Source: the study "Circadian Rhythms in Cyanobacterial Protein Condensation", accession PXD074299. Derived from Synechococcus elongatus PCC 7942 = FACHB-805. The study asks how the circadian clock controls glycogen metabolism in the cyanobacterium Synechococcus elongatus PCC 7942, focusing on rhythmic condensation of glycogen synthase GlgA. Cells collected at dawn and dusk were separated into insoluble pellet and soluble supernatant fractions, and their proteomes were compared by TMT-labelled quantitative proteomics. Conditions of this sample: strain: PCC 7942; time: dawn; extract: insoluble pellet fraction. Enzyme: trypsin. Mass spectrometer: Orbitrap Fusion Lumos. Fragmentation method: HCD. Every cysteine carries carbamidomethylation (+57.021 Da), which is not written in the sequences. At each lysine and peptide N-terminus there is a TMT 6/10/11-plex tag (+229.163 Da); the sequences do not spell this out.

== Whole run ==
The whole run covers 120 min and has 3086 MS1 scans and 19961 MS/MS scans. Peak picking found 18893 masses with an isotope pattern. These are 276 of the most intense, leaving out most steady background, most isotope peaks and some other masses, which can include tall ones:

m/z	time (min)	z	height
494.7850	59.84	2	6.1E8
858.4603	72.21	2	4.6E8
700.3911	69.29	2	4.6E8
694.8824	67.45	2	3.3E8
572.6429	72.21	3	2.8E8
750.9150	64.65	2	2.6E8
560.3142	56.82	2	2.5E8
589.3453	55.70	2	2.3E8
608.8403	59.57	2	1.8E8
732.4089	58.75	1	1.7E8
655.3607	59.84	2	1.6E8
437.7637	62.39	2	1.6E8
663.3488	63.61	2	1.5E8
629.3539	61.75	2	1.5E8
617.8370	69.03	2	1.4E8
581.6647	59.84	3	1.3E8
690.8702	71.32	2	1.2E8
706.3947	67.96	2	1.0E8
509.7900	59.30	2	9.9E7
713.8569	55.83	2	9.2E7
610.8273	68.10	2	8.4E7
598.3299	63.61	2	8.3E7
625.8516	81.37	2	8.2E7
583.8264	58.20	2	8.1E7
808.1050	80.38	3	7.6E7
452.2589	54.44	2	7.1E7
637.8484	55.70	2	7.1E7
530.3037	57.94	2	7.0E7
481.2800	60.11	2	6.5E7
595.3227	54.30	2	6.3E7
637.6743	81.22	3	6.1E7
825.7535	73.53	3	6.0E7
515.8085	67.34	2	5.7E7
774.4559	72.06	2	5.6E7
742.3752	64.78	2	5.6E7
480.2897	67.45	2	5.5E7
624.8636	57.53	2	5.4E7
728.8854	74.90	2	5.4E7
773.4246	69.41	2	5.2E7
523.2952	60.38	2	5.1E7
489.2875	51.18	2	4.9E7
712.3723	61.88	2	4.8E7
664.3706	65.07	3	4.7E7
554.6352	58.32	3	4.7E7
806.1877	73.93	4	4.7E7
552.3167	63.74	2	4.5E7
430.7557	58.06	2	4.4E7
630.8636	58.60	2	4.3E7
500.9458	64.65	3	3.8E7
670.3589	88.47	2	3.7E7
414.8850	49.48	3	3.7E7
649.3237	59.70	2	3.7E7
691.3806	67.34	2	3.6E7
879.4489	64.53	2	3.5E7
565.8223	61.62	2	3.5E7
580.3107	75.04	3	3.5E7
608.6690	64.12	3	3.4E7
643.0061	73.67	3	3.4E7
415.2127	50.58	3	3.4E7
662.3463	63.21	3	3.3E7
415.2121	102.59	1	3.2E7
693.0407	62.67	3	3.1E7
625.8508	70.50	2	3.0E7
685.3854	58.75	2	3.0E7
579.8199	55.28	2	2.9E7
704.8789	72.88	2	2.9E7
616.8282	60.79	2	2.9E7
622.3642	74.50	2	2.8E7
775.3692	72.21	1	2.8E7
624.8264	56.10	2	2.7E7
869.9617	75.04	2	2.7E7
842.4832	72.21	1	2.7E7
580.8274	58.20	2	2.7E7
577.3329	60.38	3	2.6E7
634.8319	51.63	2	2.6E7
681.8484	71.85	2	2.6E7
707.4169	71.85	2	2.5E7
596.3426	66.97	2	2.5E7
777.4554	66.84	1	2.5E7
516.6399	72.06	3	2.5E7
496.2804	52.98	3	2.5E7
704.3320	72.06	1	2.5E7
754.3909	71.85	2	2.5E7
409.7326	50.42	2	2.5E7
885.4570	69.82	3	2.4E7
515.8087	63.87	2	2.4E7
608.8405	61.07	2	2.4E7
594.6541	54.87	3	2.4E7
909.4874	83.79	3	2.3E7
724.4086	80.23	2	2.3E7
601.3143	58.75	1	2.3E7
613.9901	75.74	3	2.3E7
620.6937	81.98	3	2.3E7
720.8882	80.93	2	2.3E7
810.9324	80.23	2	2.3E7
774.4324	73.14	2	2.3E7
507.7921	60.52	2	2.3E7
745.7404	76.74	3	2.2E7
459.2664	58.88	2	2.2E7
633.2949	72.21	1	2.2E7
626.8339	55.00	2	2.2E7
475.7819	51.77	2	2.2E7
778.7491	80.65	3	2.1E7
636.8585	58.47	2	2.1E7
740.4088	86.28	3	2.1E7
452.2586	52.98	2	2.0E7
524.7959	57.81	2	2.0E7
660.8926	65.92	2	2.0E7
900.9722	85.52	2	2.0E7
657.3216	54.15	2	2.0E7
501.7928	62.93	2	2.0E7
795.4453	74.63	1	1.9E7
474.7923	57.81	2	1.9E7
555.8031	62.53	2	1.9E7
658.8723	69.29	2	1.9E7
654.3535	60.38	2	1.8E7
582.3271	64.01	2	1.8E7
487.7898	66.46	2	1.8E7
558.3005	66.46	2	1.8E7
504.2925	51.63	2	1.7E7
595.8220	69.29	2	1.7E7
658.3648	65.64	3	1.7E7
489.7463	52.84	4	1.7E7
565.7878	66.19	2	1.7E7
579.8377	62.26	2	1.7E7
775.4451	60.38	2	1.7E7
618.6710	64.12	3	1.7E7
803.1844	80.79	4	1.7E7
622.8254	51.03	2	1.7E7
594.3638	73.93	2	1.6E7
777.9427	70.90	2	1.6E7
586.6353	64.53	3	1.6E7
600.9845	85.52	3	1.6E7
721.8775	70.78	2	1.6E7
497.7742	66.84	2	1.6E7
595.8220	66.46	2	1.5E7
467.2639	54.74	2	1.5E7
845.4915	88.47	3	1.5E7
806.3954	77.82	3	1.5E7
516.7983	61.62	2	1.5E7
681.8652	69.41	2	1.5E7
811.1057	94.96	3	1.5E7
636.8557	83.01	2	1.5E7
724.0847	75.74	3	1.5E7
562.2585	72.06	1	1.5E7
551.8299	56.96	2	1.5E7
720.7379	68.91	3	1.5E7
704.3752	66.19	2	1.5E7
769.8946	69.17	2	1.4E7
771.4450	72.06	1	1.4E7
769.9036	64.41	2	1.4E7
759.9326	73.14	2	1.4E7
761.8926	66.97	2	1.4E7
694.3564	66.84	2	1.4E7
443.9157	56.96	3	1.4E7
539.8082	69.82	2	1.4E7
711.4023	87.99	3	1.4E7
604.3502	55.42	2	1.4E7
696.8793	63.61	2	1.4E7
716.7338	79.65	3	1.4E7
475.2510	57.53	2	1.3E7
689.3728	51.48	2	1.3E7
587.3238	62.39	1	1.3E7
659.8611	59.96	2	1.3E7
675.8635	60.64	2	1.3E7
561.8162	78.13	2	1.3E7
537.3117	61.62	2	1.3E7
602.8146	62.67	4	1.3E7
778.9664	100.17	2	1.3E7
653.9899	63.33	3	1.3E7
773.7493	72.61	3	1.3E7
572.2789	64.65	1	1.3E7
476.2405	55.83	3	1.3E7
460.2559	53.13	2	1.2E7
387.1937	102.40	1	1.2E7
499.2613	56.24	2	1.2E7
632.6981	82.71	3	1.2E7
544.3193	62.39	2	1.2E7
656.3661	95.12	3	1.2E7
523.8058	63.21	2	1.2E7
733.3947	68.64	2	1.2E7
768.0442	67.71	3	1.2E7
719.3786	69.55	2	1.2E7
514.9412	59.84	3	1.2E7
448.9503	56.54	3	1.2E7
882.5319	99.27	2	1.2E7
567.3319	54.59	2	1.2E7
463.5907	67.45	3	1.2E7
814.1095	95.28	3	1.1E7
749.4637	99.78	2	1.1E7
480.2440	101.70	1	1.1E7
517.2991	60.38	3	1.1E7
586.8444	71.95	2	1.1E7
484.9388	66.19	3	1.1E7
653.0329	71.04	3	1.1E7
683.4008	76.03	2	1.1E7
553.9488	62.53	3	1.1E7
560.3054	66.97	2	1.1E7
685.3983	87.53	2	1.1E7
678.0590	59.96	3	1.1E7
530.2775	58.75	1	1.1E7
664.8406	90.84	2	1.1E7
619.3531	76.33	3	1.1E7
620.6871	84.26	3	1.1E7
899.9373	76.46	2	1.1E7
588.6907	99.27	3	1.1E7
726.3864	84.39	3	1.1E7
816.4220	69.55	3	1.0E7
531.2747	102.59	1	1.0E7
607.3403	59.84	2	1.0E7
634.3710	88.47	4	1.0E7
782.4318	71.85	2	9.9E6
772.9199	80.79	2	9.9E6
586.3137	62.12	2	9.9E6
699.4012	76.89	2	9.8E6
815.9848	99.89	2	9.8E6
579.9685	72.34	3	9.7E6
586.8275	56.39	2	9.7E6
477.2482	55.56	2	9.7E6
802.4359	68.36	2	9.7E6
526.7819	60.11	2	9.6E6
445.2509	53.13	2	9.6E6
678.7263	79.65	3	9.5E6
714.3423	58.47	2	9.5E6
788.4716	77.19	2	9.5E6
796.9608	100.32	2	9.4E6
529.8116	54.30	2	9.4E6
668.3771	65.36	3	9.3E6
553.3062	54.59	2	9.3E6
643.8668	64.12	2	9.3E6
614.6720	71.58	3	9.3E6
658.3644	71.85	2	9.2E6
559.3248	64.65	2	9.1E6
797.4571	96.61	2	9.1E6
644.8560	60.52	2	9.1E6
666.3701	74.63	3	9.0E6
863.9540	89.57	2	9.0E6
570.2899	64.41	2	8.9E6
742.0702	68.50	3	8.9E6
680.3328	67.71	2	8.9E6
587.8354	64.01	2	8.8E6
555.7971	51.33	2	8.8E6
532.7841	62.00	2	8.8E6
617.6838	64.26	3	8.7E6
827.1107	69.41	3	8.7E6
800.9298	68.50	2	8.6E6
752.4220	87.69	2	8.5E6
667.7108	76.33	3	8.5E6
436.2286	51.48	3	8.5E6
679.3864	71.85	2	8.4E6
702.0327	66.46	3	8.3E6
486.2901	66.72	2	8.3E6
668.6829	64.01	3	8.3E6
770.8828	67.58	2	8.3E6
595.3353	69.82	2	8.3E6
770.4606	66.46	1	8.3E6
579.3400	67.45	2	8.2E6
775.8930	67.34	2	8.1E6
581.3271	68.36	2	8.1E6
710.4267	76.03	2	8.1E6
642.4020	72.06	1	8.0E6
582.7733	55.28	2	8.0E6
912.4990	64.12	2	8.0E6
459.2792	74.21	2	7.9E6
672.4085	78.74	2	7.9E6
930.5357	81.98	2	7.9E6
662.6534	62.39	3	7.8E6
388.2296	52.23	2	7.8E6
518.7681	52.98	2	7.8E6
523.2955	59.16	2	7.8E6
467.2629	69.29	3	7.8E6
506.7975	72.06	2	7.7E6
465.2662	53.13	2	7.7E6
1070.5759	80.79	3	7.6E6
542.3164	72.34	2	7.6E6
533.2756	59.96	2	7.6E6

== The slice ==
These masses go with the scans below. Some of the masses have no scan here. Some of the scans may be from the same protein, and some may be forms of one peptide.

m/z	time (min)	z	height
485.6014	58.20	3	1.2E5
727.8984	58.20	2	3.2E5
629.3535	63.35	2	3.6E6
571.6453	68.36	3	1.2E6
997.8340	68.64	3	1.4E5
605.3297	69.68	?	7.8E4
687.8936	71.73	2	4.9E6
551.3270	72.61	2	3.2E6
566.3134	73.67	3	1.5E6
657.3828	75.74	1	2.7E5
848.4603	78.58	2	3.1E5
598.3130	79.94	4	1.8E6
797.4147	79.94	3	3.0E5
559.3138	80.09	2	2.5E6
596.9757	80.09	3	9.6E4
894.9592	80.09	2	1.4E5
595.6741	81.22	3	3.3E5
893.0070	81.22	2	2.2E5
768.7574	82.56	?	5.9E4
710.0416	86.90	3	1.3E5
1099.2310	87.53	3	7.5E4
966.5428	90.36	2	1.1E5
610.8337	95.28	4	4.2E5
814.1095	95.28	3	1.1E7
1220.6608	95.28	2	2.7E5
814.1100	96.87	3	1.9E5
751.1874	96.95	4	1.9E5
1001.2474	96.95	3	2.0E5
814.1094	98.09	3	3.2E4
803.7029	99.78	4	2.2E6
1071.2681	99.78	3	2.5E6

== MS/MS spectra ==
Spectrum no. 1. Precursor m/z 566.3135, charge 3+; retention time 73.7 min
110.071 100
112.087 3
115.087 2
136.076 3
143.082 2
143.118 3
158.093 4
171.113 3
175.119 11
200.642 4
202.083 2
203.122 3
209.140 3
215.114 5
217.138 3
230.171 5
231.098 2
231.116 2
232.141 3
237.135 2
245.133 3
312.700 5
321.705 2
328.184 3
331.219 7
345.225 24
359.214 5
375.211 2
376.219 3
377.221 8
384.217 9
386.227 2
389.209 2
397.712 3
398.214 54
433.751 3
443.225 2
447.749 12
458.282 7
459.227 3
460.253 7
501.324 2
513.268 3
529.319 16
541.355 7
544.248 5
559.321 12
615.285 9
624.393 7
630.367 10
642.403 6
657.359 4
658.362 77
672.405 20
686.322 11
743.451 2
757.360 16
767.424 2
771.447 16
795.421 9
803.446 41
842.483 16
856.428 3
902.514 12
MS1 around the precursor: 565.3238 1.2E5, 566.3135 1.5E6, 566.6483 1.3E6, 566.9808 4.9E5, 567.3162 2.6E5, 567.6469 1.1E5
Peak identities: 110.071 is immonium H, 112.087 is immonium R-NH3, 143.118 is internal VA-CO, 158.093 is y1-NH3, 171.113 is internal VA, 175.119 is y1, 203.122 is internal VM-CO, 209.140 is internal HV-CO, 215.114 is y2-NH3, 217.138 is internal ML-CO, 230.171 is tag ion, 231.116 is internal VM, 232.141 is y2, 237.135 is internal HV, 245.133 is internal ML, 328.184 is internal LVD, 331.219 is a1, 345.225 is y3, 359.214 is b1, 389.209 is b5-H2O 2+, 398.214 is b5 2+, 443.225 is y4-NH3, 447.749 is b6 2+, 458.282 is b2, 459.227 is internal MLVD, 460.253 is y4, 501.324 is a3, 513.268 is b7 2+, 529.319 is b3, 559.321 is y5, 630.367 is a4, 658.362 is b4, 672.405 is y6, 767.424 is a5, 795.421 is b5, 803.446 is y7, 902.514 is y8
Proposed peptide: EVAEHVMLVDLGR, confident
From: Anthranilate synthase component 1 (Synpcc7942_1003, Q31PI6)

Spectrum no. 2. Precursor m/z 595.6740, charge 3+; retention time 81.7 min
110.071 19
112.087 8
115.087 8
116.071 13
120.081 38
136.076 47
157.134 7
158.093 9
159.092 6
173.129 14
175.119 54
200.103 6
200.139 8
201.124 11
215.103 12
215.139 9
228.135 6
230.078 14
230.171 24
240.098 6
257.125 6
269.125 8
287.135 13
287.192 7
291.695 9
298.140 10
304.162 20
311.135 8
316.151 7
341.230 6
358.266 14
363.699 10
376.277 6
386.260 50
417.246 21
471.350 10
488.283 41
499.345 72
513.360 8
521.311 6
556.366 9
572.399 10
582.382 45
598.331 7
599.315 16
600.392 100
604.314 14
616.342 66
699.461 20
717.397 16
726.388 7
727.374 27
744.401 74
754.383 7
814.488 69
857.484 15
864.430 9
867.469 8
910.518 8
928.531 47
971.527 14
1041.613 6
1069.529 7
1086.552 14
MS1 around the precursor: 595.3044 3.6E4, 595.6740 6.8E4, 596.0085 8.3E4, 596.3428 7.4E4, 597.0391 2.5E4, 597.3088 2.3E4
Peak identities: 112.087 is immonium R-NH3, 158.093 is y1-NH3, 173.129 is internal TV-CO, 175.119 is y1, 200.103 is internal QA, 200.139 is internal NL-CO, 201.124 is internal TV, 215.103 is internal VD, 215.139 is internal LT, 228.135 is internal NL, 230.078 is internal DN, 230.171 is tag ion, 257.125 is internal QQ, 287.135 is y2-NH3, 287.192 is b1, 298.140 is internal TVD-H2O, 304.162 is y2, 316.151 is internal TVD, 358.266 is a2, 363.699 is y6-H2O 2+, 386.260 is b2, 417.246 is y3, 471.350 is a3, 488.283 is y4, 499.345 is b3, 572.399 is a4, 582.382 is b4-H2O, 598.331 is y5-H2O, 599.315 is y5-NH3, 600.392 is b4, 616.342 is y5, 699.461 is b5, 726.388 is y6-H2O, 727.374 is y6-NH3, 744.401 is y6, 814.488 is b6, 857.484 is y7, 910.518 is b7-H2O, 928.531 is b7, 971.527 is y8, 1041.613 is b8, 1069.529 is y9-NH3, 1086.552 is y9
Proposed peptide: GVLTVDNLQQALER, confident
From: 6,7-dimethyl-8-ribityllumazine synthase (ribH, Q31KZ5)

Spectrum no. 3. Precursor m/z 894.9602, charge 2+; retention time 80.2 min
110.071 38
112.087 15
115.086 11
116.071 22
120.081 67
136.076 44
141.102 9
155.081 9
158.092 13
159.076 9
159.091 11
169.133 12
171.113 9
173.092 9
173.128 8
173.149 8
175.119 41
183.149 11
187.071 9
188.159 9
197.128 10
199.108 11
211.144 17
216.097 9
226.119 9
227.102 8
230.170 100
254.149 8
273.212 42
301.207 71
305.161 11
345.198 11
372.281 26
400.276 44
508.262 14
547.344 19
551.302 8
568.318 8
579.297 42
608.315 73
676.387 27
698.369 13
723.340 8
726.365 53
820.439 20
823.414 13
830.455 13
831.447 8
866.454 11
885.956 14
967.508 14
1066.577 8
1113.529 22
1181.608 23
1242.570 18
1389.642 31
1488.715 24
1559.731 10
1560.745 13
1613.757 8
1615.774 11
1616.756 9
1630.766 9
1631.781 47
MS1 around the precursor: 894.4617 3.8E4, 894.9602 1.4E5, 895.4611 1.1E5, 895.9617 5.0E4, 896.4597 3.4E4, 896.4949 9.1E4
Peak identities: 112.087 is immonium R-NH3, 120.081 is immonium F, 158.092 is y1-NH3, 159.076 is internal AS, 175.119 is y1, 187.071 is internal EG, 216.097 is internal SQ, 230.170 is tag ion, 273.212 is a1, 301.207 is b1, 305.161 is y2-NH3, 372.281 is a2, 400.276 is b2, 547.344 is b3, 608.315 is y5, 676.387 is b4, 723.340 is y6, 820.439 is b6, 885.956 is prec-H2O 2+, 967.508 is b7, 1066.577 is b8, 1113.529 is y10, 1181.608 is b9, 1242.570 is y11, 1389.642 is y12, 1488.715 is y13
Proposed peptide: AVFEGSFVN(+0.98)ASQFR, confident
From: 6,7-dimethyl-8-ribityllumazine synthase (ribH, Q31KZ5)

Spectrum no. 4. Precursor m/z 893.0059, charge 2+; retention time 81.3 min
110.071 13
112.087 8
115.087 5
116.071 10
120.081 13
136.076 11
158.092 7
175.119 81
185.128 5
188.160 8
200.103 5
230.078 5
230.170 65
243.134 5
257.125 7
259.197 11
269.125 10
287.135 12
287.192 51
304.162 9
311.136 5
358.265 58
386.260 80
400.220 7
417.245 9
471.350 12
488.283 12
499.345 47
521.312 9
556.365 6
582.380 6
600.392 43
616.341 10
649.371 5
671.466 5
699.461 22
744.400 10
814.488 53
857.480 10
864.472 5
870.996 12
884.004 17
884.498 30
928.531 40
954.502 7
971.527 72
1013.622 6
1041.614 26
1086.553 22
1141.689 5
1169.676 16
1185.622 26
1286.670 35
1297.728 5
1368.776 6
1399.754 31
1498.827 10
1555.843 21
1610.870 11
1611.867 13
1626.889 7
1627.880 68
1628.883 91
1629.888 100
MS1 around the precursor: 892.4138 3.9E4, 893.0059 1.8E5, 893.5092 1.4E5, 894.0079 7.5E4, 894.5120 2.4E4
Same neutral mass as scan 2, in a different charge state and at about the same time. Shared peaks include scan 2's y2, y3, y4, y5, y6, y7, y8 and y9.
Peak identities: 112.087 is immonium R-NH3, 158.092 is y1-NH3, 175.119 is y1, 185.128 is internal AL, 200.103 is internal QA, 230.078 is internal DN, 230.170 is tag ion, 243.134 is internal LE, 257.125 is internal QQ, 259.197 is a1, 287.135 is y2-NH3, 287.192 is b1, 304.162 is y2, 358.265 is a2, 386.260 is b2, 400.220 is y3-NH3, 417.245 is y3, 471.350 is a3, 488.283 is y4, 499.345 is b3, 582.380 is b4-H2O, 600.392 is b4, 616.341 is y5, 671.466 is a5, 699.461 is b5, 744.400 is y6, 814.488 is b6, 857.480 is y7, 884.004 is prec-H2O 2+, 884.498 is prec-NH3 2+, 928.531 is b7, 954.502 is y8-NH3, 971.527 is y8, 1013.622 is a8, 1041.614 is b8, 1086.553 is y9, 1141.689 is a9, 1169.676 is b9, 1185.622 is y10, 1286.670 is y11, 1297.728 is b10, 1368.776 is b11, 1399.754 is y12, 1498.827 is y13
Proposed peptide: GVLTVDNLQQALER, confident
From: 6,7-dimethyl-8-ribityllumazine synthase (ribH, Q31KZ5)

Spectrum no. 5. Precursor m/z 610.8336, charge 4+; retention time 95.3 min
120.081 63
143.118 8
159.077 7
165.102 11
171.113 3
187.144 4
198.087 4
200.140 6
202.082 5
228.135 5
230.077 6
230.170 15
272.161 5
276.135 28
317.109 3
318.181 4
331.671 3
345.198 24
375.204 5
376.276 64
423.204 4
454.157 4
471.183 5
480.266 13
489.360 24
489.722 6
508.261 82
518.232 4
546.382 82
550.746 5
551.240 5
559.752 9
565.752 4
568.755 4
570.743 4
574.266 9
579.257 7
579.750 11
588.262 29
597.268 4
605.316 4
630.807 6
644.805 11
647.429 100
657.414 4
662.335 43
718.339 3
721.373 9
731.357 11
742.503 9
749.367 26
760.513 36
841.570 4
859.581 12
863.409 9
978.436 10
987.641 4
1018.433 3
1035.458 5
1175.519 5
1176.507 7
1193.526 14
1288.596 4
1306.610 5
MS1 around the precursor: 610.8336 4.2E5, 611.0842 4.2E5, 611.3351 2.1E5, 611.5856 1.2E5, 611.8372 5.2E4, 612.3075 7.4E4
Peak identities: 120.081 is immonium F, 143.118 is internal GL-CO, 159.077 is internal GT, 171.113 is internal GL, 200.140 is internal QV-CO, 202.082 is internal SN, 228.135 is internal QV, 230.077 is internal NN(+0.98), 230.170 is tag ion, 272.161 is internal TGL, 276.135 is internal FQ, 317.109 is internal SNN(+0.98), 318.181 is internal GLF, 345.198 is b1, 375.204 is internal FQV, 376.276 is y1, 471.183 is internal PGSNN(+0.98), 480.266 is a2, 489.360 is y2, 508.261 is b2, 546.382 is y3, 605.316 is b3, 647.429 is y4, 662.335 is b4, 721.373 is a5, 731.357 is b5-H2O, 742.503 is y5-H2O, 749.367 is b5, 760.513 is y5, 841.570 is y6-H2O, 859.581 is y6, 863.409 is b6, 978.436 is b7, 987.641 is y7, 1018.433 is b8-NH3, 1035.458 is b8, 1175.519 is b10-H2O, 1176.507 is b10-NH3, 1193.526 is b10, 1288.596 is b11-H2O, 1306.610 is b11
Proposed peptide: DYPGSNN(+0.98)GTGLFQVLTGLK, confident
From: Phosphoribulokinase (Synpcc7942_0977, Q31PL2)

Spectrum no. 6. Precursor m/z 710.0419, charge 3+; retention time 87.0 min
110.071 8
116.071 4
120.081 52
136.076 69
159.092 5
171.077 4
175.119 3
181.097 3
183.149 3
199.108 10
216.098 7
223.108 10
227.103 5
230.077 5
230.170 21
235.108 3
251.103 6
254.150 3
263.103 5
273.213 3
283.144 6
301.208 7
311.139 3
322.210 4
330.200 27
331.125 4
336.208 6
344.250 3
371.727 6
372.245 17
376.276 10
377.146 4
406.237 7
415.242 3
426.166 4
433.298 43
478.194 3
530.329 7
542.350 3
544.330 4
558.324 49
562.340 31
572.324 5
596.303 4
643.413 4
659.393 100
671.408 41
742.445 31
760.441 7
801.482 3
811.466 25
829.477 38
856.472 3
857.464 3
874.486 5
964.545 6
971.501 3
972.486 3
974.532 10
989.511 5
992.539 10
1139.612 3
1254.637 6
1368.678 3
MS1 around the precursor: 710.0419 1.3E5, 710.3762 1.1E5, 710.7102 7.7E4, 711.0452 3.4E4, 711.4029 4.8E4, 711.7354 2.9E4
Peak identities: 120.081 is immonium F, 136.076 is immonium Y, 159.092 is immonium W, 181.097 is internal TP-H2O, 199.108 is internal TP, 216.098 is internal NT, 223.108 is internal SY-CO, 227.103 is internal PE, 230.077 is internal DN, 230.170 is tag ion, 235.108 is internal FD-CO, 251.103 is internal SY, 263.103 is internal FD, 273.213 is a1, 283.144 is internal YF-CO, 301.208 is b1, 311.139 is internal YF, 330.200 is y4 2+, 331.125 is internal DNT, 344.250 is a2, 372.245 is b2, 376.276 is y1, 377.146 is internal FDN, 426.166 is internal YFD, 433.298 is y2, 478.194 is internal FDNT, 530.329 is a3, 544.330 is y3-H2O, 558.324 is b3, 562.340 is y3, 643.413 is a4, 659.393 is y4, 671.408 is b4, 742.445 is b5, 760.441 is y5, 801.482 is a6, 811.466 is b6-H2O, 829.477 is b6, 856.472 is y6-H2O, 857.464 is y6-NH3, 874.486 is y6, 964.545 is a7, 971.501 is y7-H2O, 972.486 is y7-NH3, 974.532 is b7-H2O, 989.511 is y7, 992.539 is b7, 1139.612 is b8, 1254.637 is b9, 1368.678 is b10
Proposed peptide: AAWIASYFDNTPEGK, confident
From: Potassium-transporting ATPase ATP-binding subunit (kdpB, Q31MM0)

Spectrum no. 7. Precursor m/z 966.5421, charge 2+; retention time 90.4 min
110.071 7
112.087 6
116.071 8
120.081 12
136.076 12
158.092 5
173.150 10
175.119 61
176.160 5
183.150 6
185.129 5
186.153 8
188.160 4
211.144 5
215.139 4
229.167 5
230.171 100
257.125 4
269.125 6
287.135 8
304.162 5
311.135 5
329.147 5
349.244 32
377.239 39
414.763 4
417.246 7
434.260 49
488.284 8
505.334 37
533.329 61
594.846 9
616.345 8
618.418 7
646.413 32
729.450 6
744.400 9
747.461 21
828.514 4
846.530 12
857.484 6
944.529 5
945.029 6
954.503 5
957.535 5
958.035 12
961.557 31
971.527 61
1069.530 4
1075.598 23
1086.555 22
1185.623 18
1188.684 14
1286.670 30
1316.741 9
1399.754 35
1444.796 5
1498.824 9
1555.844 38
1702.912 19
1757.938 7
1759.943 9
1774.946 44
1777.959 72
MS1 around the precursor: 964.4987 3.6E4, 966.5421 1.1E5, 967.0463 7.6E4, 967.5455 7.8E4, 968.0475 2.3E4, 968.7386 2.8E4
Relative to scan 2, the neutral mass is about 147.07 Da heavier. Recurring here: scan 2's y2, y3, y4, y5, y6, y7, y8 and y9. Shifted by that mass: scan 2's b1 to 434.260 (b2 here), b2 to 533.329 (b3 here), b3 to 646.413 (b4 here), b4 to 747.461 (b5 here), b5 to 846.530 (b6 here).
Peak identities: 112.087 is immonium R-NH3, 120.081 is immonium F, 158.092 is y1-NH3, 175.119 is y1, 185.129 is internal AL, 215.139 is internal LT, 230.171 is tag ion, 257.125 is internal QQ, 287.135 is y2-NH3, 304.162 is y2, 329.147 is internal VDN, 349.244 is a1, 377.239 is b1, 417.246 is y3, 434.260 is b2, 488.284 is y4, 505.334 is a3, 533.329 is b3, 616.345 is y5, 618.418 is a4, 646.413 is b4, 729.450 is b5-H2O, 744.400 is y6, 747.461 is b5, 828.514 is b6-H2O, 846.530 is b6, 857.484 is y7, 954.503 is y8-NH3, 957.535 is prec-H2O 2+, 958.035 is prec-NH3 2+, 961.557 is b7, 971.527 is y8, 1069.530 is y9-NH3, 1075.598 is b8, 1086.555 is y9, 1185.623 is y10, 1188.684 is b9, 1286.670 is y11, 1316.741 is b10, 1399.754 is y12, 1444.796 is b11, 1498.824 is y13, 1555.844 is y14
Proposed peptide: FGVLTVDNLQQALER, confident
From: 6,7-dimethyl-8-ribityllumazine synthase (ribH, Q31KZ5)

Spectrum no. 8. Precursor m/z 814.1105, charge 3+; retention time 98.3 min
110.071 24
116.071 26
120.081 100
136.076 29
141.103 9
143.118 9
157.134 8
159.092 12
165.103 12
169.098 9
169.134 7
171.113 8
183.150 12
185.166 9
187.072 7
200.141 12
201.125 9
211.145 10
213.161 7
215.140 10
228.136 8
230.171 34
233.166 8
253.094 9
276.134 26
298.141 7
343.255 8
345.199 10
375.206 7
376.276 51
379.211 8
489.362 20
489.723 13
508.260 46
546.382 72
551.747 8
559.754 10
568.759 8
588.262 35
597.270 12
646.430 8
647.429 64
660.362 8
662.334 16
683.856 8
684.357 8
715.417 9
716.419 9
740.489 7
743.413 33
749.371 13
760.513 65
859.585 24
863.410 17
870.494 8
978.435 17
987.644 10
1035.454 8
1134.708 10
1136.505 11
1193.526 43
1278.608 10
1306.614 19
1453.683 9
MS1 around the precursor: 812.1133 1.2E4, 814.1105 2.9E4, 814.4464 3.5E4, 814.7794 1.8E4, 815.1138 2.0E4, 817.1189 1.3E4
The same neutral mass as scan 5, at another charge, but 3 min later. Shared peaks include that scan's b11, y1, y2, y3, y4, y5, y6 and y7.
Peak identities: 120.081 is immonium F, 136.076 is immonium Y, 143.118 is internal GL-CO, 171.113 is internal GL, 185.166 is internal VL-CO, 200.141 is internal QV-CO, 213.161 is internal VL, 215.140 is internal LT, 228.136 is internal QV, 230.171 is tag ion, 276.134 is internal FQ, 345.199 is b1, 375.206 is internal FQV, 376.276 is y1, 489.362 is y2, 508.260 is b2, 546.382 is y3, 647.429 is y4, 662.334 is b4, 749.371 is b5, 760.513 is y5, 859.585 is y6, 863.410 is b6, 978.435 is b7, 987.644 is y7, 1035.454 is b8, 1134.708 is y8, 1136.505 is b9, 1193.526 is b10, 1278.608 is a11, 1306.614 is b11, 1453.683 is b12
Proposed peptide: DYPGSNN(+0.98)GTGLFQVLTGLK, confident
From: Phosphoribulokinase (Synpcc7942_0977, Q31PL2)

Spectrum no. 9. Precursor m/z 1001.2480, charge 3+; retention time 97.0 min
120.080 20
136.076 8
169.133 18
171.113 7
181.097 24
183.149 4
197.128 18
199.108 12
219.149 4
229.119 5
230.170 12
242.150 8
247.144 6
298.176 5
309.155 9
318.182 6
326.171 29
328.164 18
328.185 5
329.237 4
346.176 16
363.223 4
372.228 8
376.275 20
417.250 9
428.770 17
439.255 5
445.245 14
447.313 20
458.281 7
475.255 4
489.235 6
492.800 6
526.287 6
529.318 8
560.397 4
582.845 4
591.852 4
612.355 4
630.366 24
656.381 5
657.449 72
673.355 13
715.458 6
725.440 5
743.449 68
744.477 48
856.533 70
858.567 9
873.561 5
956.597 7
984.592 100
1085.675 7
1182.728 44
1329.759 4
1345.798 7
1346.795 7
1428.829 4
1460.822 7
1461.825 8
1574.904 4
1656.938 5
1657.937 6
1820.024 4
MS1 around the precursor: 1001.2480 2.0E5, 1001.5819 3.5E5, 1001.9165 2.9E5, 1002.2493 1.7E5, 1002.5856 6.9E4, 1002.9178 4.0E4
Peak identities: 120.080 is immonium F, 136.076 is immonium Y, 169.133 is internal PV-CO, 171.113 is internal PT-CO, 181.097 is internal PT-H2O, 197.128 is internal PV, 199.108 is internal PT, 219.149 is internal FV-CO, 229.119 is internal ID, 230.170 is tag ion, 242.150 is internal IQ, 247.144 is internal FV, 298.176 is internal ISP, 326.171 is internal PVE, 328.164 is internal PTF-H2O, 328.185 is internal VID, 329.237 is b1, 346.176 is internal PTF, 376.275 is y1, 439.255 is internal PVEI, 445.245 is internal PTFV, 447.313 is y2, 458.281 is b2, 475.255 is internal FVID, 489.235 is internal IDYP, 526.287 is internal PVEIS, 529.318 is b3, 560.397 is y3, 612.355 is b4-H2O, 630.366 is b4, 657.449 is y4, 673.355 is internal PTFVID, 715.458 is a5, 725.440 is b5-H2O, 743.449 is b5, 744.477 is y5, 856.533 is b6, 956.597 is a7, 984.592 is b7, 1085.675 is y8, 1329.759 is b10, 1345.798 is y10, 1346.795 is y10 M+1, 1428.829 is b11, 1460.822 is y11, 1461.825 is y11 M+1, 1656.938 is b13, 1657.937 is b13 M+1
Proposed peptide: VEATLIQPTFVIDYPVEISPLAK, confident
From: Lysine--tRNA ligase (lysS, Q31KH4)

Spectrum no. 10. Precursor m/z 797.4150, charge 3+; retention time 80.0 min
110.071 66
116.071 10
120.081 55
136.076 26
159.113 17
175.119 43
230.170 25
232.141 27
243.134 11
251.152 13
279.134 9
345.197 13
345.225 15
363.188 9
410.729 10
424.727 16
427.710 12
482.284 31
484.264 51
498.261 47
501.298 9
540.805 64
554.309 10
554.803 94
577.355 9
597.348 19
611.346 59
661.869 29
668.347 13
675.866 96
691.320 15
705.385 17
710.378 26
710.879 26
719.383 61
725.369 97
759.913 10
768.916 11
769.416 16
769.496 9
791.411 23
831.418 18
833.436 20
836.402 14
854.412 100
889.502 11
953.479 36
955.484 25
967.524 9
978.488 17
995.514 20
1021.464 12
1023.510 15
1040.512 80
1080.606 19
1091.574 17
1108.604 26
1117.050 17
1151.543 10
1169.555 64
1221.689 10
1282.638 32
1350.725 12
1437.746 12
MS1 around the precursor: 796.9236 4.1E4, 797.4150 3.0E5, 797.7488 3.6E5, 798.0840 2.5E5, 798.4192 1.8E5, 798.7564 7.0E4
Peak identities: 110.071 is immonium H, 120.081 is immonium F, 136.076 is immonium Y, 175.119 is y1, 230.170 is tag ion, 232.141 is y2, 243.134 is internal LE, 251.152 is b2 2+, 345.197 is b1, 345.225 is y3, 363.188 is y7 2+, 424.727 is b5 2+, 427.710 is y8 2+, 482.284 is y4, 498.261 is b6 2+, 501.298 is b2, 554.803 is b7 2+, 668.347 is y6, 675.866 is b9 2+, 710.378 is b10-H2O 2+, 710.879 is b10-H2O 2+ M+1, 719.383 is b10 2+, 725.369 is y7, 759.913 is b11-H2O 2+, 768.916 is b11 2+, 769.416 is b11 2+ M+1, 791.411 is prec-H2O 3+, 831.418 is b5-NH3, 833.436 is b12 2+, 836.402 is y8-H2O, 854.412 is y8, 953.479 is y9, 967.524 is a6, 978.488 is b6-NH3, 995.514 is b6, 1023.510 is b16 2+, 1040.512 is y10, 1080.606 is a7, 1091.574 is b7-NH3, 1108.604 is b7, 1151.543 is y11-H2O, 1169.555 is y11, 1221.689 is b8, 1282.638 is y12, 1350.725 is b9, 1437.746 is b10
Proposed peptide: DRPYSFLLESVEGGEHLGR, confident
From: Anthranilate synthase component 1 (Synpcc7942_1003, Q31PI6)

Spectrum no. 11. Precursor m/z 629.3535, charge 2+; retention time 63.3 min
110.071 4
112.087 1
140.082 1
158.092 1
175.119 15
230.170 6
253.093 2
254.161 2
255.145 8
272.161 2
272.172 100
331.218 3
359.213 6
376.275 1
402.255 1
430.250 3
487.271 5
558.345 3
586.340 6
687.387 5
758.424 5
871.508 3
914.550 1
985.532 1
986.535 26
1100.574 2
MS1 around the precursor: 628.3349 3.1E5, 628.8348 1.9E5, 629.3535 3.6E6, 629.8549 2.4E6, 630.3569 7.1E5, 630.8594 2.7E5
Peak identities: 112.087 is immonium R-NH3, 158.092 is y1-NH3, 175.119 is y1, 230.170 is tag ion, 254.161 is y2-H2O, 255.145 is y2-NH3, 272.161 is internal VTA, 272.172 is y2, 331.218 is a1, 359.213 is b1, 402.255 is a2, 430.250 is b2, 487.271 is b3, 558.345 is a4, 586.340 is b4, 687.387 is b5, 758.424 is b6, 871.508 is b7, 986.535 is b8
Proposed peptide: EAGVTALDPR, confident
From: Phosphoribulokinase (Synpcc7942_0977, Q31PL2)

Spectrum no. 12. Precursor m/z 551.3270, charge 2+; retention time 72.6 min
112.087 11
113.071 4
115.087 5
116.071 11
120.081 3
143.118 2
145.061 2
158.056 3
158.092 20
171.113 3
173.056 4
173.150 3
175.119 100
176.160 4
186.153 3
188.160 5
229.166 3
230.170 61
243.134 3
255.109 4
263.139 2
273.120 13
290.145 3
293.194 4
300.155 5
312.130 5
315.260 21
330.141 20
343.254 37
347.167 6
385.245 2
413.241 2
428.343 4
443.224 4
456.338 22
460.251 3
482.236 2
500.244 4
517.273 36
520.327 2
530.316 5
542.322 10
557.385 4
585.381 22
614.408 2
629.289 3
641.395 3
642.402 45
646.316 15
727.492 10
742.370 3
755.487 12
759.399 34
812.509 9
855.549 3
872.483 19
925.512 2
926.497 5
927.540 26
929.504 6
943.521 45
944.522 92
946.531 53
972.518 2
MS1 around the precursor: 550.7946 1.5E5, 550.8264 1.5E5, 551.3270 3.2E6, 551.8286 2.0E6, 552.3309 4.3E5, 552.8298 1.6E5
Peak identities: 112.087 is immonium R-NH3, 143.118 is internal GL-CO, 145.061 is internal GD-CO, 158.092 is y1-NH3, 171.113 is internal GL, 173.056 is internal GD, 175.119 is y1, 230.170 is tag ion, 243.134 is internal LE, 273.120 is y2-NH3, 290.145 is y2, 300.155 is internal LEG, 315.260 is a1, 330.141 is y3-NH3, 343.254 is b1, 347.167 is y3, 413.241 is internal LEGL, 428.343 is a2, 443.224 is y4-NH3, 456.338 is b2, 460.251 is y4, 500.244 is y5-NH3, 517.273 is y5, 542.322 is prec-H2O 2+, 557.385 is a3, 585.381 is b3, 614.408 is a4, 629.289 is y6-NH3, 642.402 is b4, 646.316 is y6, 727.492 is a5, 742.370 is y7-NH3, 755.487 is b5, 759.399 is y7, 812.509 is b6, 927.540 is b7
Proposed peptide: LLEGLGDR, confident
From: DUF1350 domain-containing protein (Synpcc7942_1022, Q31PG7)

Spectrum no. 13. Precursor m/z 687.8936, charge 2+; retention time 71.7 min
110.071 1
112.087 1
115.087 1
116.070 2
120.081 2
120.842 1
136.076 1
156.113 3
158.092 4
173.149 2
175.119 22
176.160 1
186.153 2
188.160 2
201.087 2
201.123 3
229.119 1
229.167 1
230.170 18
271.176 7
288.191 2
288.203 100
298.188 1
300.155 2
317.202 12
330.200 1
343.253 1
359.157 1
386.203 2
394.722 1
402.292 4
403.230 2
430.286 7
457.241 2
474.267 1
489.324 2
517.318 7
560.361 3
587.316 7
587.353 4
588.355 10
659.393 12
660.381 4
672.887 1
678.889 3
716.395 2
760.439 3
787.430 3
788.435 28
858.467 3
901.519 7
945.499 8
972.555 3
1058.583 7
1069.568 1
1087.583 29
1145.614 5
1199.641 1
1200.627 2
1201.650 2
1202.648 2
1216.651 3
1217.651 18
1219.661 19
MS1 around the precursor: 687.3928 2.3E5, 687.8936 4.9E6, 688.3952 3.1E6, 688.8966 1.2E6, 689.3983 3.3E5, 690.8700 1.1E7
Peak identities: 112.087 is immonium R-NH3, 158.092 is y1-NH3, 175.119 is y1, 201.087 is internal AE, 201.123 is internal LS, 229.119 is internal DL, 230.170 is tag ion, 271.176 is y2-NH3, 288.203 is y2, 300.155 is internal IAD, 317.202 is b1, 359.157 is internal SAAE, 386.203 is y3-NH3, 402.292 is a2, 403.230 is y3, 430.286 is b2, 457.241 is y4-NH3, 474.267 is y4, 489.324 is a3, 517.318 is b3, 560.361 is a4, 587.353 is y5, 588.355 is b4, 659.393 is b5, 678.889 is prec-H2O 2+, 716.395 is y6, 760.439 is a6, 787.430 is y7, 788.435 is b6, 858.467 is y8, 901.519 is b7, 945.499 is y9, 972.555 is b8, 1058.583 is y10, 1069.568 is b9-H2O, 1087.583 is b9
Proposed peptide: SLSAAEIADLR, confident
From: Ferripyochelin binding protein (Synpcc7942_1961, Q31LS8)

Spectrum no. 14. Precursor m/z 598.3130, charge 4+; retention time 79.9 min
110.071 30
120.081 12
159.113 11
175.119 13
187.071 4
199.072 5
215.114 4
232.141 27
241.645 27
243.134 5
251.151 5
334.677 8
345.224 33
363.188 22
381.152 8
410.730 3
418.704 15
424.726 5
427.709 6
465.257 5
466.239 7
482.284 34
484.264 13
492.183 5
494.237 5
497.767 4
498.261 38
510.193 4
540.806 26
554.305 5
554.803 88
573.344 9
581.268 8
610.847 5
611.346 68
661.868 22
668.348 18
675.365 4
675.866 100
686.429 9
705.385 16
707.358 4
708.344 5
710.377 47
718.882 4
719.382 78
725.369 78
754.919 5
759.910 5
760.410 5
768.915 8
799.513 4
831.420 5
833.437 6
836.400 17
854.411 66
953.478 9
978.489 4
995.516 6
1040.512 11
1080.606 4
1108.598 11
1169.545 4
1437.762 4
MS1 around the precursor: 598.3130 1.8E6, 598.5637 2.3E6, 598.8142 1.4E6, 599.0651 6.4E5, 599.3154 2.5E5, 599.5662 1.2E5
The same neutral mass as scan 10, in a different charge state and at about the same time. Recurring here: that scan's y6, y7, y7 2+, y8, y8 2+, y9, y10 and y11.
Peak identities: 110.071 is immonium H, 120.081 is immonium F, 175.119 is y1, 187.071 is internal EG, 215.114 is y2-NH3, 232.141 is y2, 241.645 is y4 2+, 243.134 is internal LE, 251.151 is b2 2+, 334.677 is y6 2+, 345.224 is y3, 363.188 is y7 2+, 381.152 is internal GGEH, 418.704 is y8-H2O 2+, 424.726 is b5 2+, 427.709 is y8 2+, 465.257 is y4-NH3, 482.284 is y4, 498.261 is b6 2+, 554.803 is b7 2+, 668.348 is y6, 675.866 is b9 2+, 707.358 is y7-H2O, 708.344 is y7-NH3, 710.377 is b10-H2O 2+, 719.382 is b10 2+, 725.369 is y7, 759.910 is b11-H2O 2+, 760.410 is b11-NH3 2+, 768.915 is b11 2+, 831.420 is b5-NH3, 833.437 is b12 2+, 836.400 is y8-H2O, 854.411 is y8, 953.478 is y9, 978.489 is b6-NH3, 995.516 is b6, 1040.512 is y10, 1080.606 is a7, 1108.598 is b7, 1169.545 is y11, 1437.762 is b10
Proposed peptide: DRPYSFLLESVEGGEHLGR, confident
From: Anthranilate synthase component 1 (Synpcc7942_1003, Q31PI6)

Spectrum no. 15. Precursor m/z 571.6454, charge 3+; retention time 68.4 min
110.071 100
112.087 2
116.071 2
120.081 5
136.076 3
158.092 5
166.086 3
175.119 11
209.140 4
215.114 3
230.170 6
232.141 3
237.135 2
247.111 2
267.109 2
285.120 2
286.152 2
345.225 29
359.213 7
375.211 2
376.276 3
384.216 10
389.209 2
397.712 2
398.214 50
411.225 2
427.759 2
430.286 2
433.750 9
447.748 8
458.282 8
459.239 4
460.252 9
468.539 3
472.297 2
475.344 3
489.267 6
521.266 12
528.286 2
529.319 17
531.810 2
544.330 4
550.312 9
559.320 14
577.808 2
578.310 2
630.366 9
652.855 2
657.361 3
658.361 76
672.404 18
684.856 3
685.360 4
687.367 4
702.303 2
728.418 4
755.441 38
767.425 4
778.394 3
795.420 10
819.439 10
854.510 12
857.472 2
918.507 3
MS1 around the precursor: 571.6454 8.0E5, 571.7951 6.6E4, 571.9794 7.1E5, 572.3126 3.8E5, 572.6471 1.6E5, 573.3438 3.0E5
Relative to scan 1, the neutral mass is about 16.00 Da heavier. Shared peaks include scan 1's b5 2+, b6 2+, y1, y2, y3, y4, y5 and y6. Moved by the same mass, divided by the ion's charge: scan 1's b7 2+ to 521.266, y7 to 819.439, y8 to 918.507.
Peak identities: 110.071 is immonium H, 112.087 is immonium R-NH3, 158.092 is y1-NH3, 175.119 is y1, 209.140 is internal HV-CO, 215.114 is y2-NH3, 230.170 is tag ion, 232.141 is y2, 237.135 is internal HV, 247.111 is internal VM(+15.99), 267.109 is internal EH, 345.225 is y3, 359.213 is b1, 389.209 is b5-H2O 2+, 398.214 is b5 2+, 430.286 is a2, 447.748 is b6 2+, 458.282 is b2, 460.252 is y4, 521.266 is b7 2+, 528.286 is y9 2+, 529.319 is b3, 550.312 is prec-CH4SO 3+, 559.320 is y5, 577.808 is b8 2+, 578.310 is b8 2+ M+1, 630.366 is a4, 658.361 is b4, 672.404 is y6, 684.856 is b10 2+, 685.360 is b10 2+ M+1, 755.441 is y7-CH4SO, 767.425 is a5, 795.420 is b5, 819.439 is y7, 854.510 is y8-CH4SO, 918.507 is y8
Proposed peptide: EVAEHVM(+15.99)LVDLGR, confident
From: Anthranilate synthase component 1 (Synpcc7942_1003, Q31PI6)

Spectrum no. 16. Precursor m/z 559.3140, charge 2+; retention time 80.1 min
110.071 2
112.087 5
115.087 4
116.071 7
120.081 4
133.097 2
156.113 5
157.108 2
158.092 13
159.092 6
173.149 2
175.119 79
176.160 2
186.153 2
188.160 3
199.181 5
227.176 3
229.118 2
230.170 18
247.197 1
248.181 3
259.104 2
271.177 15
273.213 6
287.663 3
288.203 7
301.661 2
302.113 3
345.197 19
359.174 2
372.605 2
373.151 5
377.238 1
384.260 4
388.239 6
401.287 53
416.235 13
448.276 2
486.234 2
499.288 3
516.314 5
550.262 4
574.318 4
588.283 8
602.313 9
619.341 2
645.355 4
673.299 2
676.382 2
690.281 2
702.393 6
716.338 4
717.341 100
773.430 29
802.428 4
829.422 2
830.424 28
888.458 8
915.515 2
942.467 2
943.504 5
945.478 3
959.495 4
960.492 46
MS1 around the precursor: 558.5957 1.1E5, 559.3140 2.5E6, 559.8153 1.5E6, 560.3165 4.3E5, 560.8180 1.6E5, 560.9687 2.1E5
Peak identities: 112.087 is immonium R-NH3, 157.108 is y1-H2O, 158.092 is y1-NH3, 159.092 is immonium W, 175.119 is y1, 199.181 is internal LL-CO, 227.176 is internal LL, 229.118 is internal DL, 230.170 is tag ion, 271.177 is y2-NH3, 288.203 is y2, 302.113 is internal WD, 345.197 is b1, 373.151 is internal AWD, 384.260 is y3-NH3, 388.239 is a2, 401.287 is y3, 416.235 is b2, 486.234 is internal AWDL, 499.288 is y4-NH3, 516.314 is y4, 574.318 is a3, 602.313 is b3, 702.393 is y5, 717.341 is b4, 773.430 is y6, 802.428 is a5, 830.424 is b5, 915.515 is a6, 943.504 is b6
Proposed peptide: DAWDLLR, confident
From: Anthranilate synthase component 1 (Synpcc7942_1003, Q31PI6)

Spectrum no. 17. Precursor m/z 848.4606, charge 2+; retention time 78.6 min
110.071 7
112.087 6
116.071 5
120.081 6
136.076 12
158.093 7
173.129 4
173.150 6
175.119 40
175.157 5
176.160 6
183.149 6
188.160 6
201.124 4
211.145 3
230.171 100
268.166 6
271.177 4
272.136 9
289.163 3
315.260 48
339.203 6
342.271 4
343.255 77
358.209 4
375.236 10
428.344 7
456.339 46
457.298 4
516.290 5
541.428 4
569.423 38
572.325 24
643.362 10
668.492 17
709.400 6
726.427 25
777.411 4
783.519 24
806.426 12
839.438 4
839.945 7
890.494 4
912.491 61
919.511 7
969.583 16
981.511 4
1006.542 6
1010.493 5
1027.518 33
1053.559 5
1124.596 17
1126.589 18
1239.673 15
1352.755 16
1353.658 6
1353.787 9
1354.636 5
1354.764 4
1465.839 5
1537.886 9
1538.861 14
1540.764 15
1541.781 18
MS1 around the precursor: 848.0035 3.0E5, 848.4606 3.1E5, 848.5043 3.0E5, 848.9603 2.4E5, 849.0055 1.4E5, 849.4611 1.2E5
Peak identities: 112.087 is immonium R-NH3, 136.076 is immonium Y, 158.093 is y1-NH3, 175.119 is y1, 230.171 is tag ion, 271.177 is y2-NH3, 315.260 is a1, 343.255 is b1, 358.209 is y3-NH3, 375.236 is y3, 457.298 is b2, 572.325 is b3, 643.362 is b4, 777.411 is y7, 806.426 is b5, 839.945 is prec-NH3 2+, 890.494 is y8, 919.511 is b6, 1006.542 is b7, 1053.559 is y9, 1124.596 is y10, 1353.658 is y12
Proposed peptide: LNDAYLSVSESLR, confident
From: CTP synthase (pyrG, Q54775)

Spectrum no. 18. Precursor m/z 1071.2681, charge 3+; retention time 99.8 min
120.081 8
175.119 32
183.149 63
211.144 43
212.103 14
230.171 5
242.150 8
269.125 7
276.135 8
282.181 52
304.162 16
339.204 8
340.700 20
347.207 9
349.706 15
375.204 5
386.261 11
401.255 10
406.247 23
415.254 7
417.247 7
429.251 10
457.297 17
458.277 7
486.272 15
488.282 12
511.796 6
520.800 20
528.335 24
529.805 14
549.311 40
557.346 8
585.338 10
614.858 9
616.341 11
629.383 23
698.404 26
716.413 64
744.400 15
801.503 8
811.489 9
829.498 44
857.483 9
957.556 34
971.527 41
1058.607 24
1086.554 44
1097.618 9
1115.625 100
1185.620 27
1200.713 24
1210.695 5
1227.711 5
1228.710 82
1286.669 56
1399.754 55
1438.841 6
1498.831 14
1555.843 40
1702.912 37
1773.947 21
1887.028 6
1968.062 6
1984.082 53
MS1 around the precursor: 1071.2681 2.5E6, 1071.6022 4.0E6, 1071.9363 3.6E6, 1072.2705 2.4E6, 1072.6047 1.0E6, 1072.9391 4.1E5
Compared with scan 7, this peptide measures about 1279.71 Da heavier. Shared peaks include that scan's y7, y8, y9, y10, y11, y12, y13 and y14.
Peak identities: 120.081 is immonium F, 175.119 is y1, 183.149 is internal IP-CO, 211.144 is internal IP, 230.171 is tag ion, 242.150 is internal LQ, 276.135 is internal AFG, 282.181 is internal PIA, 304.162 is y2, 375.204 is internal AFGV, 386.261 is b2, 417.247 is y3, 429.251 is internal PIAF, 457.297 is b3, 486.272 is y8 2+, 488.282 is y4, 528.335 is b4, 585.338 is internal PIAFGV, 616.341 is y5, 629.383 is b5, 698.404 is b6-H2O, 716.413 is b6, 744.400 is y6, 801.503 is a7, 811.489 is b7-H2O, 829.498 is b7, 857.483 is y7, 957.556 is b8, 971.527 is y8, 1058.607 is b9, 1086.554 is y9, 1097.618 is b10-H2O, 1115.625 is b10, 1185.620 is y10, 1200.713 is a11, 1210.695 is b11-H2O, 1228.710 is b11, 1286.669 is y11, 1399.754 is y12, 1438.841 is b13, 1498.831 is y13, 1555.843 is y14, 1702.912 is y15, 1773.947 is y16, 1887.028 is y17, 1984.082 is y18
Proposed peptide: GVAATSLQTGIPIAFGVLTVDNLQQALER, confident
From: 6,7-dimethyl-8-ribityllumazine synthase (ribH, Q31KZ5)

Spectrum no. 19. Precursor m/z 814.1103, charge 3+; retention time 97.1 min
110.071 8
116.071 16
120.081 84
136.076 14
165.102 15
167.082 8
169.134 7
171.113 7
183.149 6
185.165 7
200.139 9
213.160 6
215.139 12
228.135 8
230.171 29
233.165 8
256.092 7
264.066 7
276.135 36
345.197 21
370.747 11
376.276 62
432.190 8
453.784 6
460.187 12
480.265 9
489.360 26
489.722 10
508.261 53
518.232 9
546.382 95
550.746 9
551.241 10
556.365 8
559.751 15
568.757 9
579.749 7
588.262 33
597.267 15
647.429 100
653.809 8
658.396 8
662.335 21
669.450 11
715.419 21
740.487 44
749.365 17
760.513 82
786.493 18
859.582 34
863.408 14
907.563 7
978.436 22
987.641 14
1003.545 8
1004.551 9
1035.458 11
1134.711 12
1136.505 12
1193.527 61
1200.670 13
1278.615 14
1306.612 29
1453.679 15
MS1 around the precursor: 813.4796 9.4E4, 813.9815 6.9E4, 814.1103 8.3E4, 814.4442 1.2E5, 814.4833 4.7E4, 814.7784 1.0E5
Same precursor as scan 8. Recurring here: that scan's y1, y2, y3, y4, y5, y6, y7 and y8.
Peak identities: 120.081 is immonium F, 136.076 is immonium Y, 171.113 is internal GL, 185.165 is internal VL-CO, 200.139 is internal QV-CO, 213.160 is internal VL, 215.139 is internal LT, 228.135 is internal QV, 230.171 is tag ion, 276.135 is internal FQ, 345.197 is b1, 376.276 is y1, 480.265 is a2, 489.360 is y2, 508.261 is b2, 546.382 is y3, 647.429 is y4, 662.335 is b4, 749.365 is b5, 760.513 is y5, 859.582 is y6, 863.408 is b6, 978.436 is b7, 987.641 is y7, 1035.458 is b8, 1134.711 is y8, 1136.505 is b9, 1193.527 is b10, 1278.615 is a11, 1306.612 is b11, 1453.679 is b12
Proposed peptide: DYPGSNN(+0.98)GTGLFQVLTGLK, confident
From: Phosphoribulokinase (Synpcc7942_0977, Q31PL2)

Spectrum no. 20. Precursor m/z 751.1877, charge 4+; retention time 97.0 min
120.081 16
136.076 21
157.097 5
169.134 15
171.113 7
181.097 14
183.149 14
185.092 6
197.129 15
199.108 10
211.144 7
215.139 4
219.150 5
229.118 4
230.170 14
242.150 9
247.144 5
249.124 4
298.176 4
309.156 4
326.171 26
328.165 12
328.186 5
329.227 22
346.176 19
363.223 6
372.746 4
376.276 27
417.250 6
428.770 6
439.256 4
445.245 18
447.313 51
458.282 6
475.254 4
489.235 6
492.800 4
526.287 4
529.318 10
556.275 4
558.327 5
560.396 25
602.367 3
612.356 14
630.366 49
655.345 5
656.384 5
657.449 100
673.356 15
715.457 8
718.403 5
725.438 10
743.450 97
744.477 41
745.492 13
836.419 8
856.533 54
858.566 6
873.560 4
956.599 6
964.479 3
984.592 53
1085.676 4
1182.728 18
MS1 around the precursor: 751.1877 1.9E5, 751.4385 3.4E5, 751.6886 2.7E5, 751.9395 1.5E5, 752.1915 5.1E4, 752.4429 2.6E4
Same neutral mass as scan 9, in a different charge state and at about the same time. The peaks in common include scan 9's b6, b7, y1, y2, y3, y4, y5 and y8.
Peak identities: 120.081 is immonium F, 136.076 is immonium Y, 157.097 is internal SP-CO, 169.134 is internal PV-CO, 171.113 is internal PT-CO, 181.097 is internal PT-H2O, 183.149 is internal PL-CO, 185.092 is internal SP, 197.129 is internal PV, 199.108 is internal PT, 211.144 is internal PL, 215.139 is internal TL, 219.150 is internal FV-CO, 229.118 is internal ID, 230.170 is tag ion, 242.150 is internal IQ, 247.144 is internal FV, 249.124 is internal TF, 298.176 is internal ISP, 326.171 is internal PVE, 328.165 is internal PTF-H2O, 328.186 is internal VID, 346.176 is internal PTF, 372.746 is y5 2+, 376.276 is y1, 439.256 is internal PVEI, 445.245 is internal PTFV, 447.313 is y2, 458.282 is b2, 475.254 is internal FVID, 489.235 is internal IDYP, 526.287 is internal PVEIS, 529.318 is b3, 558.327 is internal PTFVI, 560.396 is y3, 602.367 is a4, 612.356 is b4-H2O, 630.366 is b4, 657.449 is y4, 673.356 is internal PTFVID, 715.457 is a5, 725.438 is b5-H2O, 743.450 is b5, 744.477 is y5, 745.492 is y5 M+1, 856.533 is b6, 956.599 is a7, 984.592 is b7, 1085.676 is y8
Proposed peptide: VEATLIQPTFVIDYPVEISPLAK, confident
From: Lysine--tRNA ligase (lysS, Q31KH4)

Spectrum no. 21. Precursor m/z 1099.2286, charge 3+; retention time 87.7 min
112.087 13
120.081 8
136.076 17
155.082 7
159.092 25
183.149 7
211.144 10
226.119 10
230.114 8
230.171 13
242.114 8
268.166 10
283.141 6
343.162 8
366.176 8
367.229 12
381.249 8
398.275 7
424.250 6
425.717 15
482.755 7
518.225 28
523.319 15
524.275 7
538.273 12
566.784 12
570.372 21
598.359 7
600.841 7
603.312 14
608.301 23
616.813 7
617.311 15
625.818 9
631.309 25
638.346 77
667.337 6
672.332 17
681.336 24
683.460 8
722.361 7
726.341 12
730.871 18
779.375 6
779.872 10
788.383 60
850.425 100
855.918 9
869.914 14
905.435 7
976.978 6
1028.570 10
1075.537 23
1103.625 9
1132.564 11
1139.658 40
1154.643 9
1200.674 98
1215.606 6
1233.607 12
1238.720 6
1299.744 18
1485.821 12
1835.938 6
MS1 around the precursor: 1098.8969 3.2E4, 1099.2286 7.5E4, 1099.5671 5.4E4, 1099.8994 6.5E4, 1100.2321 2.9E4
Peak identities: 112.087 is immonium R-NH3, 120.081 is immonium F, 136.076 is immonium Y, 159.092 is immonium W, 183.149 is internal IP-CO, 211.144 is internal IP, 226.119 is internal PQ, 230.114 is internal TQ, 230.171 is tag ion, 283.141 is internal PQG, 343.162 is internal QVD, 367.229 is b1, 381.249 is internal PLVA, 424.250 is b2, 425.717 is b6 2+, 523.319 is b3, 538.273 is b8 2+, 566.784 is b9 2+, 608.301 is b10-H2O 2+, 617.311 is b10 2+, 638.346 is b4, 672.332 is b11-H2O 2+, 681.336 is b11 2+, 722.361 is b12-NH3 2+, 730.871 is b12 2+, 779.375 is b13-H2O 2+, 779.872 is b13-NH3 2+, 788.383 is b13 2+, 850.425 is b6, 869.914 is b14 2+, 905.435 is b15 2+, 1075.537 is b8, 1132.564 is b9, 1215.606 is b10-H2O, 1233.607 is b10, 1835.938 is y16
Proposed peptide: HGVDPDPQGTQVDYAWVP(+15.99)GSFEIPLVAR, tentative; alternatively HGVDPDPQGTQVDYAW(+15.99)VPGSFEIPLVAR, doubtful
From: 6,7-dimethyl-8-ribityllumazine synthase (ribH, Q31KZ5), if the peptide is right

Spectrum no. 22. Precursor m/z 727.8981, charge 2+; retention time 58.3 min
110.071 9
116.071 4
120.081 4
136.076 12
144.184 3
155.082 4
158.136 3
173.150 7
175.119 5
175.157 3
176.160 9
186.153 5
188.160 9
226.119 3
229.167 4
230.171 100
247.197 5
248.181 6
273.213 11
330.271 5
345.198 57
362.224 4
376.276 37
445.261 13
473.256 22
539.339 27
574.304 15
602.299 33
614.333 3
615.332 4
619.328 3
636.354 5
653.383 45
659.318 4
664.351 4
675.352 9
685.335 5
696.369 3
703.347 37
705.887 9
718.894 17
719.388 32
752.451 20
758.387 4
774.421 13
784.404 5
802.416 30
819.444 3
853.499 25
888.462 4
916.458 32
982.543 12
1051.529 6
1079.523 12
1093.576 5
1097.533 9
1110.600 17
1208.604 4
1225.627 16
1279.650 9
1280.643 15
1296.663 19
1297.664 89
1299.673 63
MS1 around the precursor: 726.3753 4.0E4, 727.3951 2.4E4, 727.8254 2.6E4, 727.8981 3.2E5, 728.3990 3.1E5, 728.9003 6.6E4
Peak identities: 136.076 is immonium Y, 230.171 is tag ion, 345.198 is b1, 376.276 is y1, 445.261 is a2, 473.256 is b2, 539.339 is y2, 574.304 is a3, 602.299 is b3, 636.354 is y3-NH3, 653.383 is y3, 675.352 is a4, 685.335 is b4-H2O, 703.347 is b4, 718.894 is prec-H2O 2+, 719.388 is prec-NH3 2+, 752.451 is y4, 774.421 is a5, 784.404 is b5-H2O, 802.416 is b5, 853.499 is y5, 888.462 is a6, 916.458 is b6, 982.543 is y6, 1051.529 is a7, 1079.523 is b7, 1093.576 is y7-NH3, 1110.600 is y7
Proposed peptide: DQETVNYK, confident
From: Putative restriction endonuclease domain-containing protein (Synpcc7942_2432, Q31KF7)

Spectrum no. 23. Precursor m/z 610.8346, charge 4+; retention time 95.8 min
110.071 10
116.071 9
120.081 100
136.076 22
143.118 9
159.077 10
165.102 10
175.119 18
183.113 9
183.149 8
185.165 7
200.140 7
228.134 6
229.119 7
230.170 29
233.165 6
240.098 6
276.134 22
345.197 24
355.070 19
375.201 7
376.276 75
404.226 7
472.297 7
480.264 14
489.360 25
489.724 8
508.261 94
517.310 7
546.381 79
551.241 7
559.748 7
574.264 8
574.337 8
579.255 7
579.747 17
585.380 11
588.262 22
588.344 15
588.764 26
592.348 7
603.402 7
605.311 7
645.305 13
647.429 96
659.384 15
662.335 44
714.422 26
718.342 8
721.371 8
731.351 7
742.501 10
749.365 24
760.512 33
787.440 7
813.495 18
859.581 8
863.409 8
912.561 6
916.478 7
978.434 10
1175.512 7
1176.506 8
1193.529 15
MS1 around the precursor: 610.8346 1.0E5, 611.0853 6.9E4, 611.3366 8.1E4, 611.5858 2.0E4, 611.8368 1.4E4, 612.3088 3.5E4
The same neutral mass as scan 19, at another charge. The peaks in common include that scan's b7, b10, y1, y2, y3, y4, y5 and y6.
Peak identities: 120.081 is immonium F, 136.076 is immonium Y, 159.077 is internal GT, 200.140 is internal QV-CO, 228.134 is internal QV, 230.170 is tag ion, 276.134 is internal FQ, 345.197 is b1, 375.201 is internal FQV, 376.276 is y1, 480.264 is a2, 489.360 is y2, 508.261 is b2, 546.381 is y3, 605.311 is b3, 647.429 is y4, 662.335 is b4, 721.371 is a5, 731.351 is b5-H2O, 742.501 is y5-H2O, 749.365 is b5, 760.512 is y5, 859.581 is y6, 863.409 is b6, 978.434 is b7, 1175.512 is b10-H2O, 1176.506 is b10-NH3, 1193.529 is b10
Proposed peptide: DYPGSNN(+0.98)GTGLFQVLTGLK, fairly confident
From: Phosphoribulokinase (Synpcc7942_0977, Q31PL2)

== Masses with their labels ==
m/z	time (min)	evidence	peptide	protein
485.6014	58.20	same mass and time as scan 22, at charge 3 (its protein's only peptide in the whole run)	DQETVNYK	Putative restriction endonuclease domain-containing protein (Q31KF7) (rests on one peptide)
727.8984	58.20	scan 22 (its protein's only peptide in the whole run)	DQETVNYK	Putative restriction endonuclease domain-containing protein (Q31KF7) (rests on one peptide)
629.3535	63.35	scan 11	EAGVTALDPR	Phosphoribulokinase (Q31PL2)
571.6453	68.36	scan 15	EVAEHVM(+15.99)LVDLGR	Anthranilate synthase component 1 (Q31PI6)
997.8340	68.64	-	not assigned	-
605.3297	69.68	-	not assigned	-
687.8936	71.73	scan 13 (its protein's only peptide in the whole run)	SLSAAEIADLR	Ferripyochelin binding protein (Q31LS8) (rests on one peptide)
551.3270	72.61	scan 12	LLEGLGDR	DUF1350 domain-containing protein (Q31PG7)
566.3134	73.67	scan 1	EVAEHVMLVDLGR	Anthranilate synthase component 1 (Q31PI6)
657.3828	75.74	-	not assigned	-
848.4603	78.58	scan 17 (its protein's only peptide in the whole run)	LNDAYLSVSESLR	pyrG (rests on one peptide)
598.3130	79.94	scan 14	DRPYSFLLESVEGGEHLGR	Anthranilate synthase component 1 (Q31PI6)
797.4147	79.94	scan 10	DRPYSFLLESVEGGEHLGR	Anthranilate synthase component 1 (Q31PI6)
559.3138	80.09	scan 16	DAWDLLR	Anthranilate synthase component 1 (Q31PI6)
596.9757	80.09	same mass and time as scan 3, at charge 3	AVFEGSFVN(+0.98)ASQFR	ribH
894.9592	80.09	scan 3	AVFEGSFVN(+0.98)ASQFR	ribH
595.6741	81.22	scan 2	GVLTVDNLQQALER	ribH
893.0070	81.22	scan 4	GVLTVDNLQQALER	ribH
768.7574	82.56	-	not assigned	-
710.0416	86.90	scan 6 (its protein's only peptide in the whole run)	AAWIASYFDNTPEGK	kdpB (rests on one peptide)
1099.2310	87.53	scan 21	HGVDPDPQGTQVDYAWVP(+15.99)GSFEIPLVAR (uncertain)	ribH, if the peptide is right
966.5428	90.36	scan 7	FGVLTVDNLQQALER	ribH
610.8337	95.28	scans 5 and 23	DYPGSNN(+0.98)GTGLFQVLTGLK	Phosphoribulokinase (Q31PL2)
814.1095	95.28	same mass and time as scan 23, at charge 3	DYPGSNN(+0.98)GTGLFQVLTGLK	Phosphoribulokinase (Q31PL2)
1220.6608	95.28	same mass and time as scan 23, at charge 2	DYPGSNN(+0.98)GTGLFQVLTGLK	Phosphoribulokinase (Q31PL2)
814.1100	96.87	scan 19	DYPGSNN(+0.98)GTGLFQVLTGLK	Phosphoribulokinase (Q31PL2)
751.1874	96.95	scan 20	VEATLIQPTFVIDYPVEISPLAK	lysS
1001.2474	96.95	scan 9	VEATLIQPTFVIDYPVEISPLAK	lysS
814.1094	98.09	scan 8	DYPGSNN(+0.98)GTGLFQVLTGLK	Phosphoribulokinase (Q31PL2)
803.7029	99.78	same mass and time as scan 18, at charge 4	GVAATSLQTGIPIAFGVLTVDNLQQALER	ribH
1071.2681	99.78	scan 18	GVAATSLQTGIPIAFGVLTVDNLQQALER	ribH

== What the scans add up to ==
- Scans 1, 10, 14, 15 and 16: 3 peptides of Anthranilate synthase component 1 (Synpcc7942_1003, Q31PI6). These scans cover residues 42-60, 348-360 and 402-408 of its 517 residues.
- Scans 2, 3, 4, 7 and 18: 4 peptides of 6,7-dimethyl-8-ribityllumazine synthase (ribH, Q31KZ5). These scans cover residues 2-15 and 104-132 of its 181 residues. Scan 21 may belong here too.
- Scans 5, 8, 11, 19 and 23: 2 peptides of Phosphoribulokinase (Synpcc7942_0977, Q31PL2). These scans cover residues 54-63 and 296-314 of its 333 residues.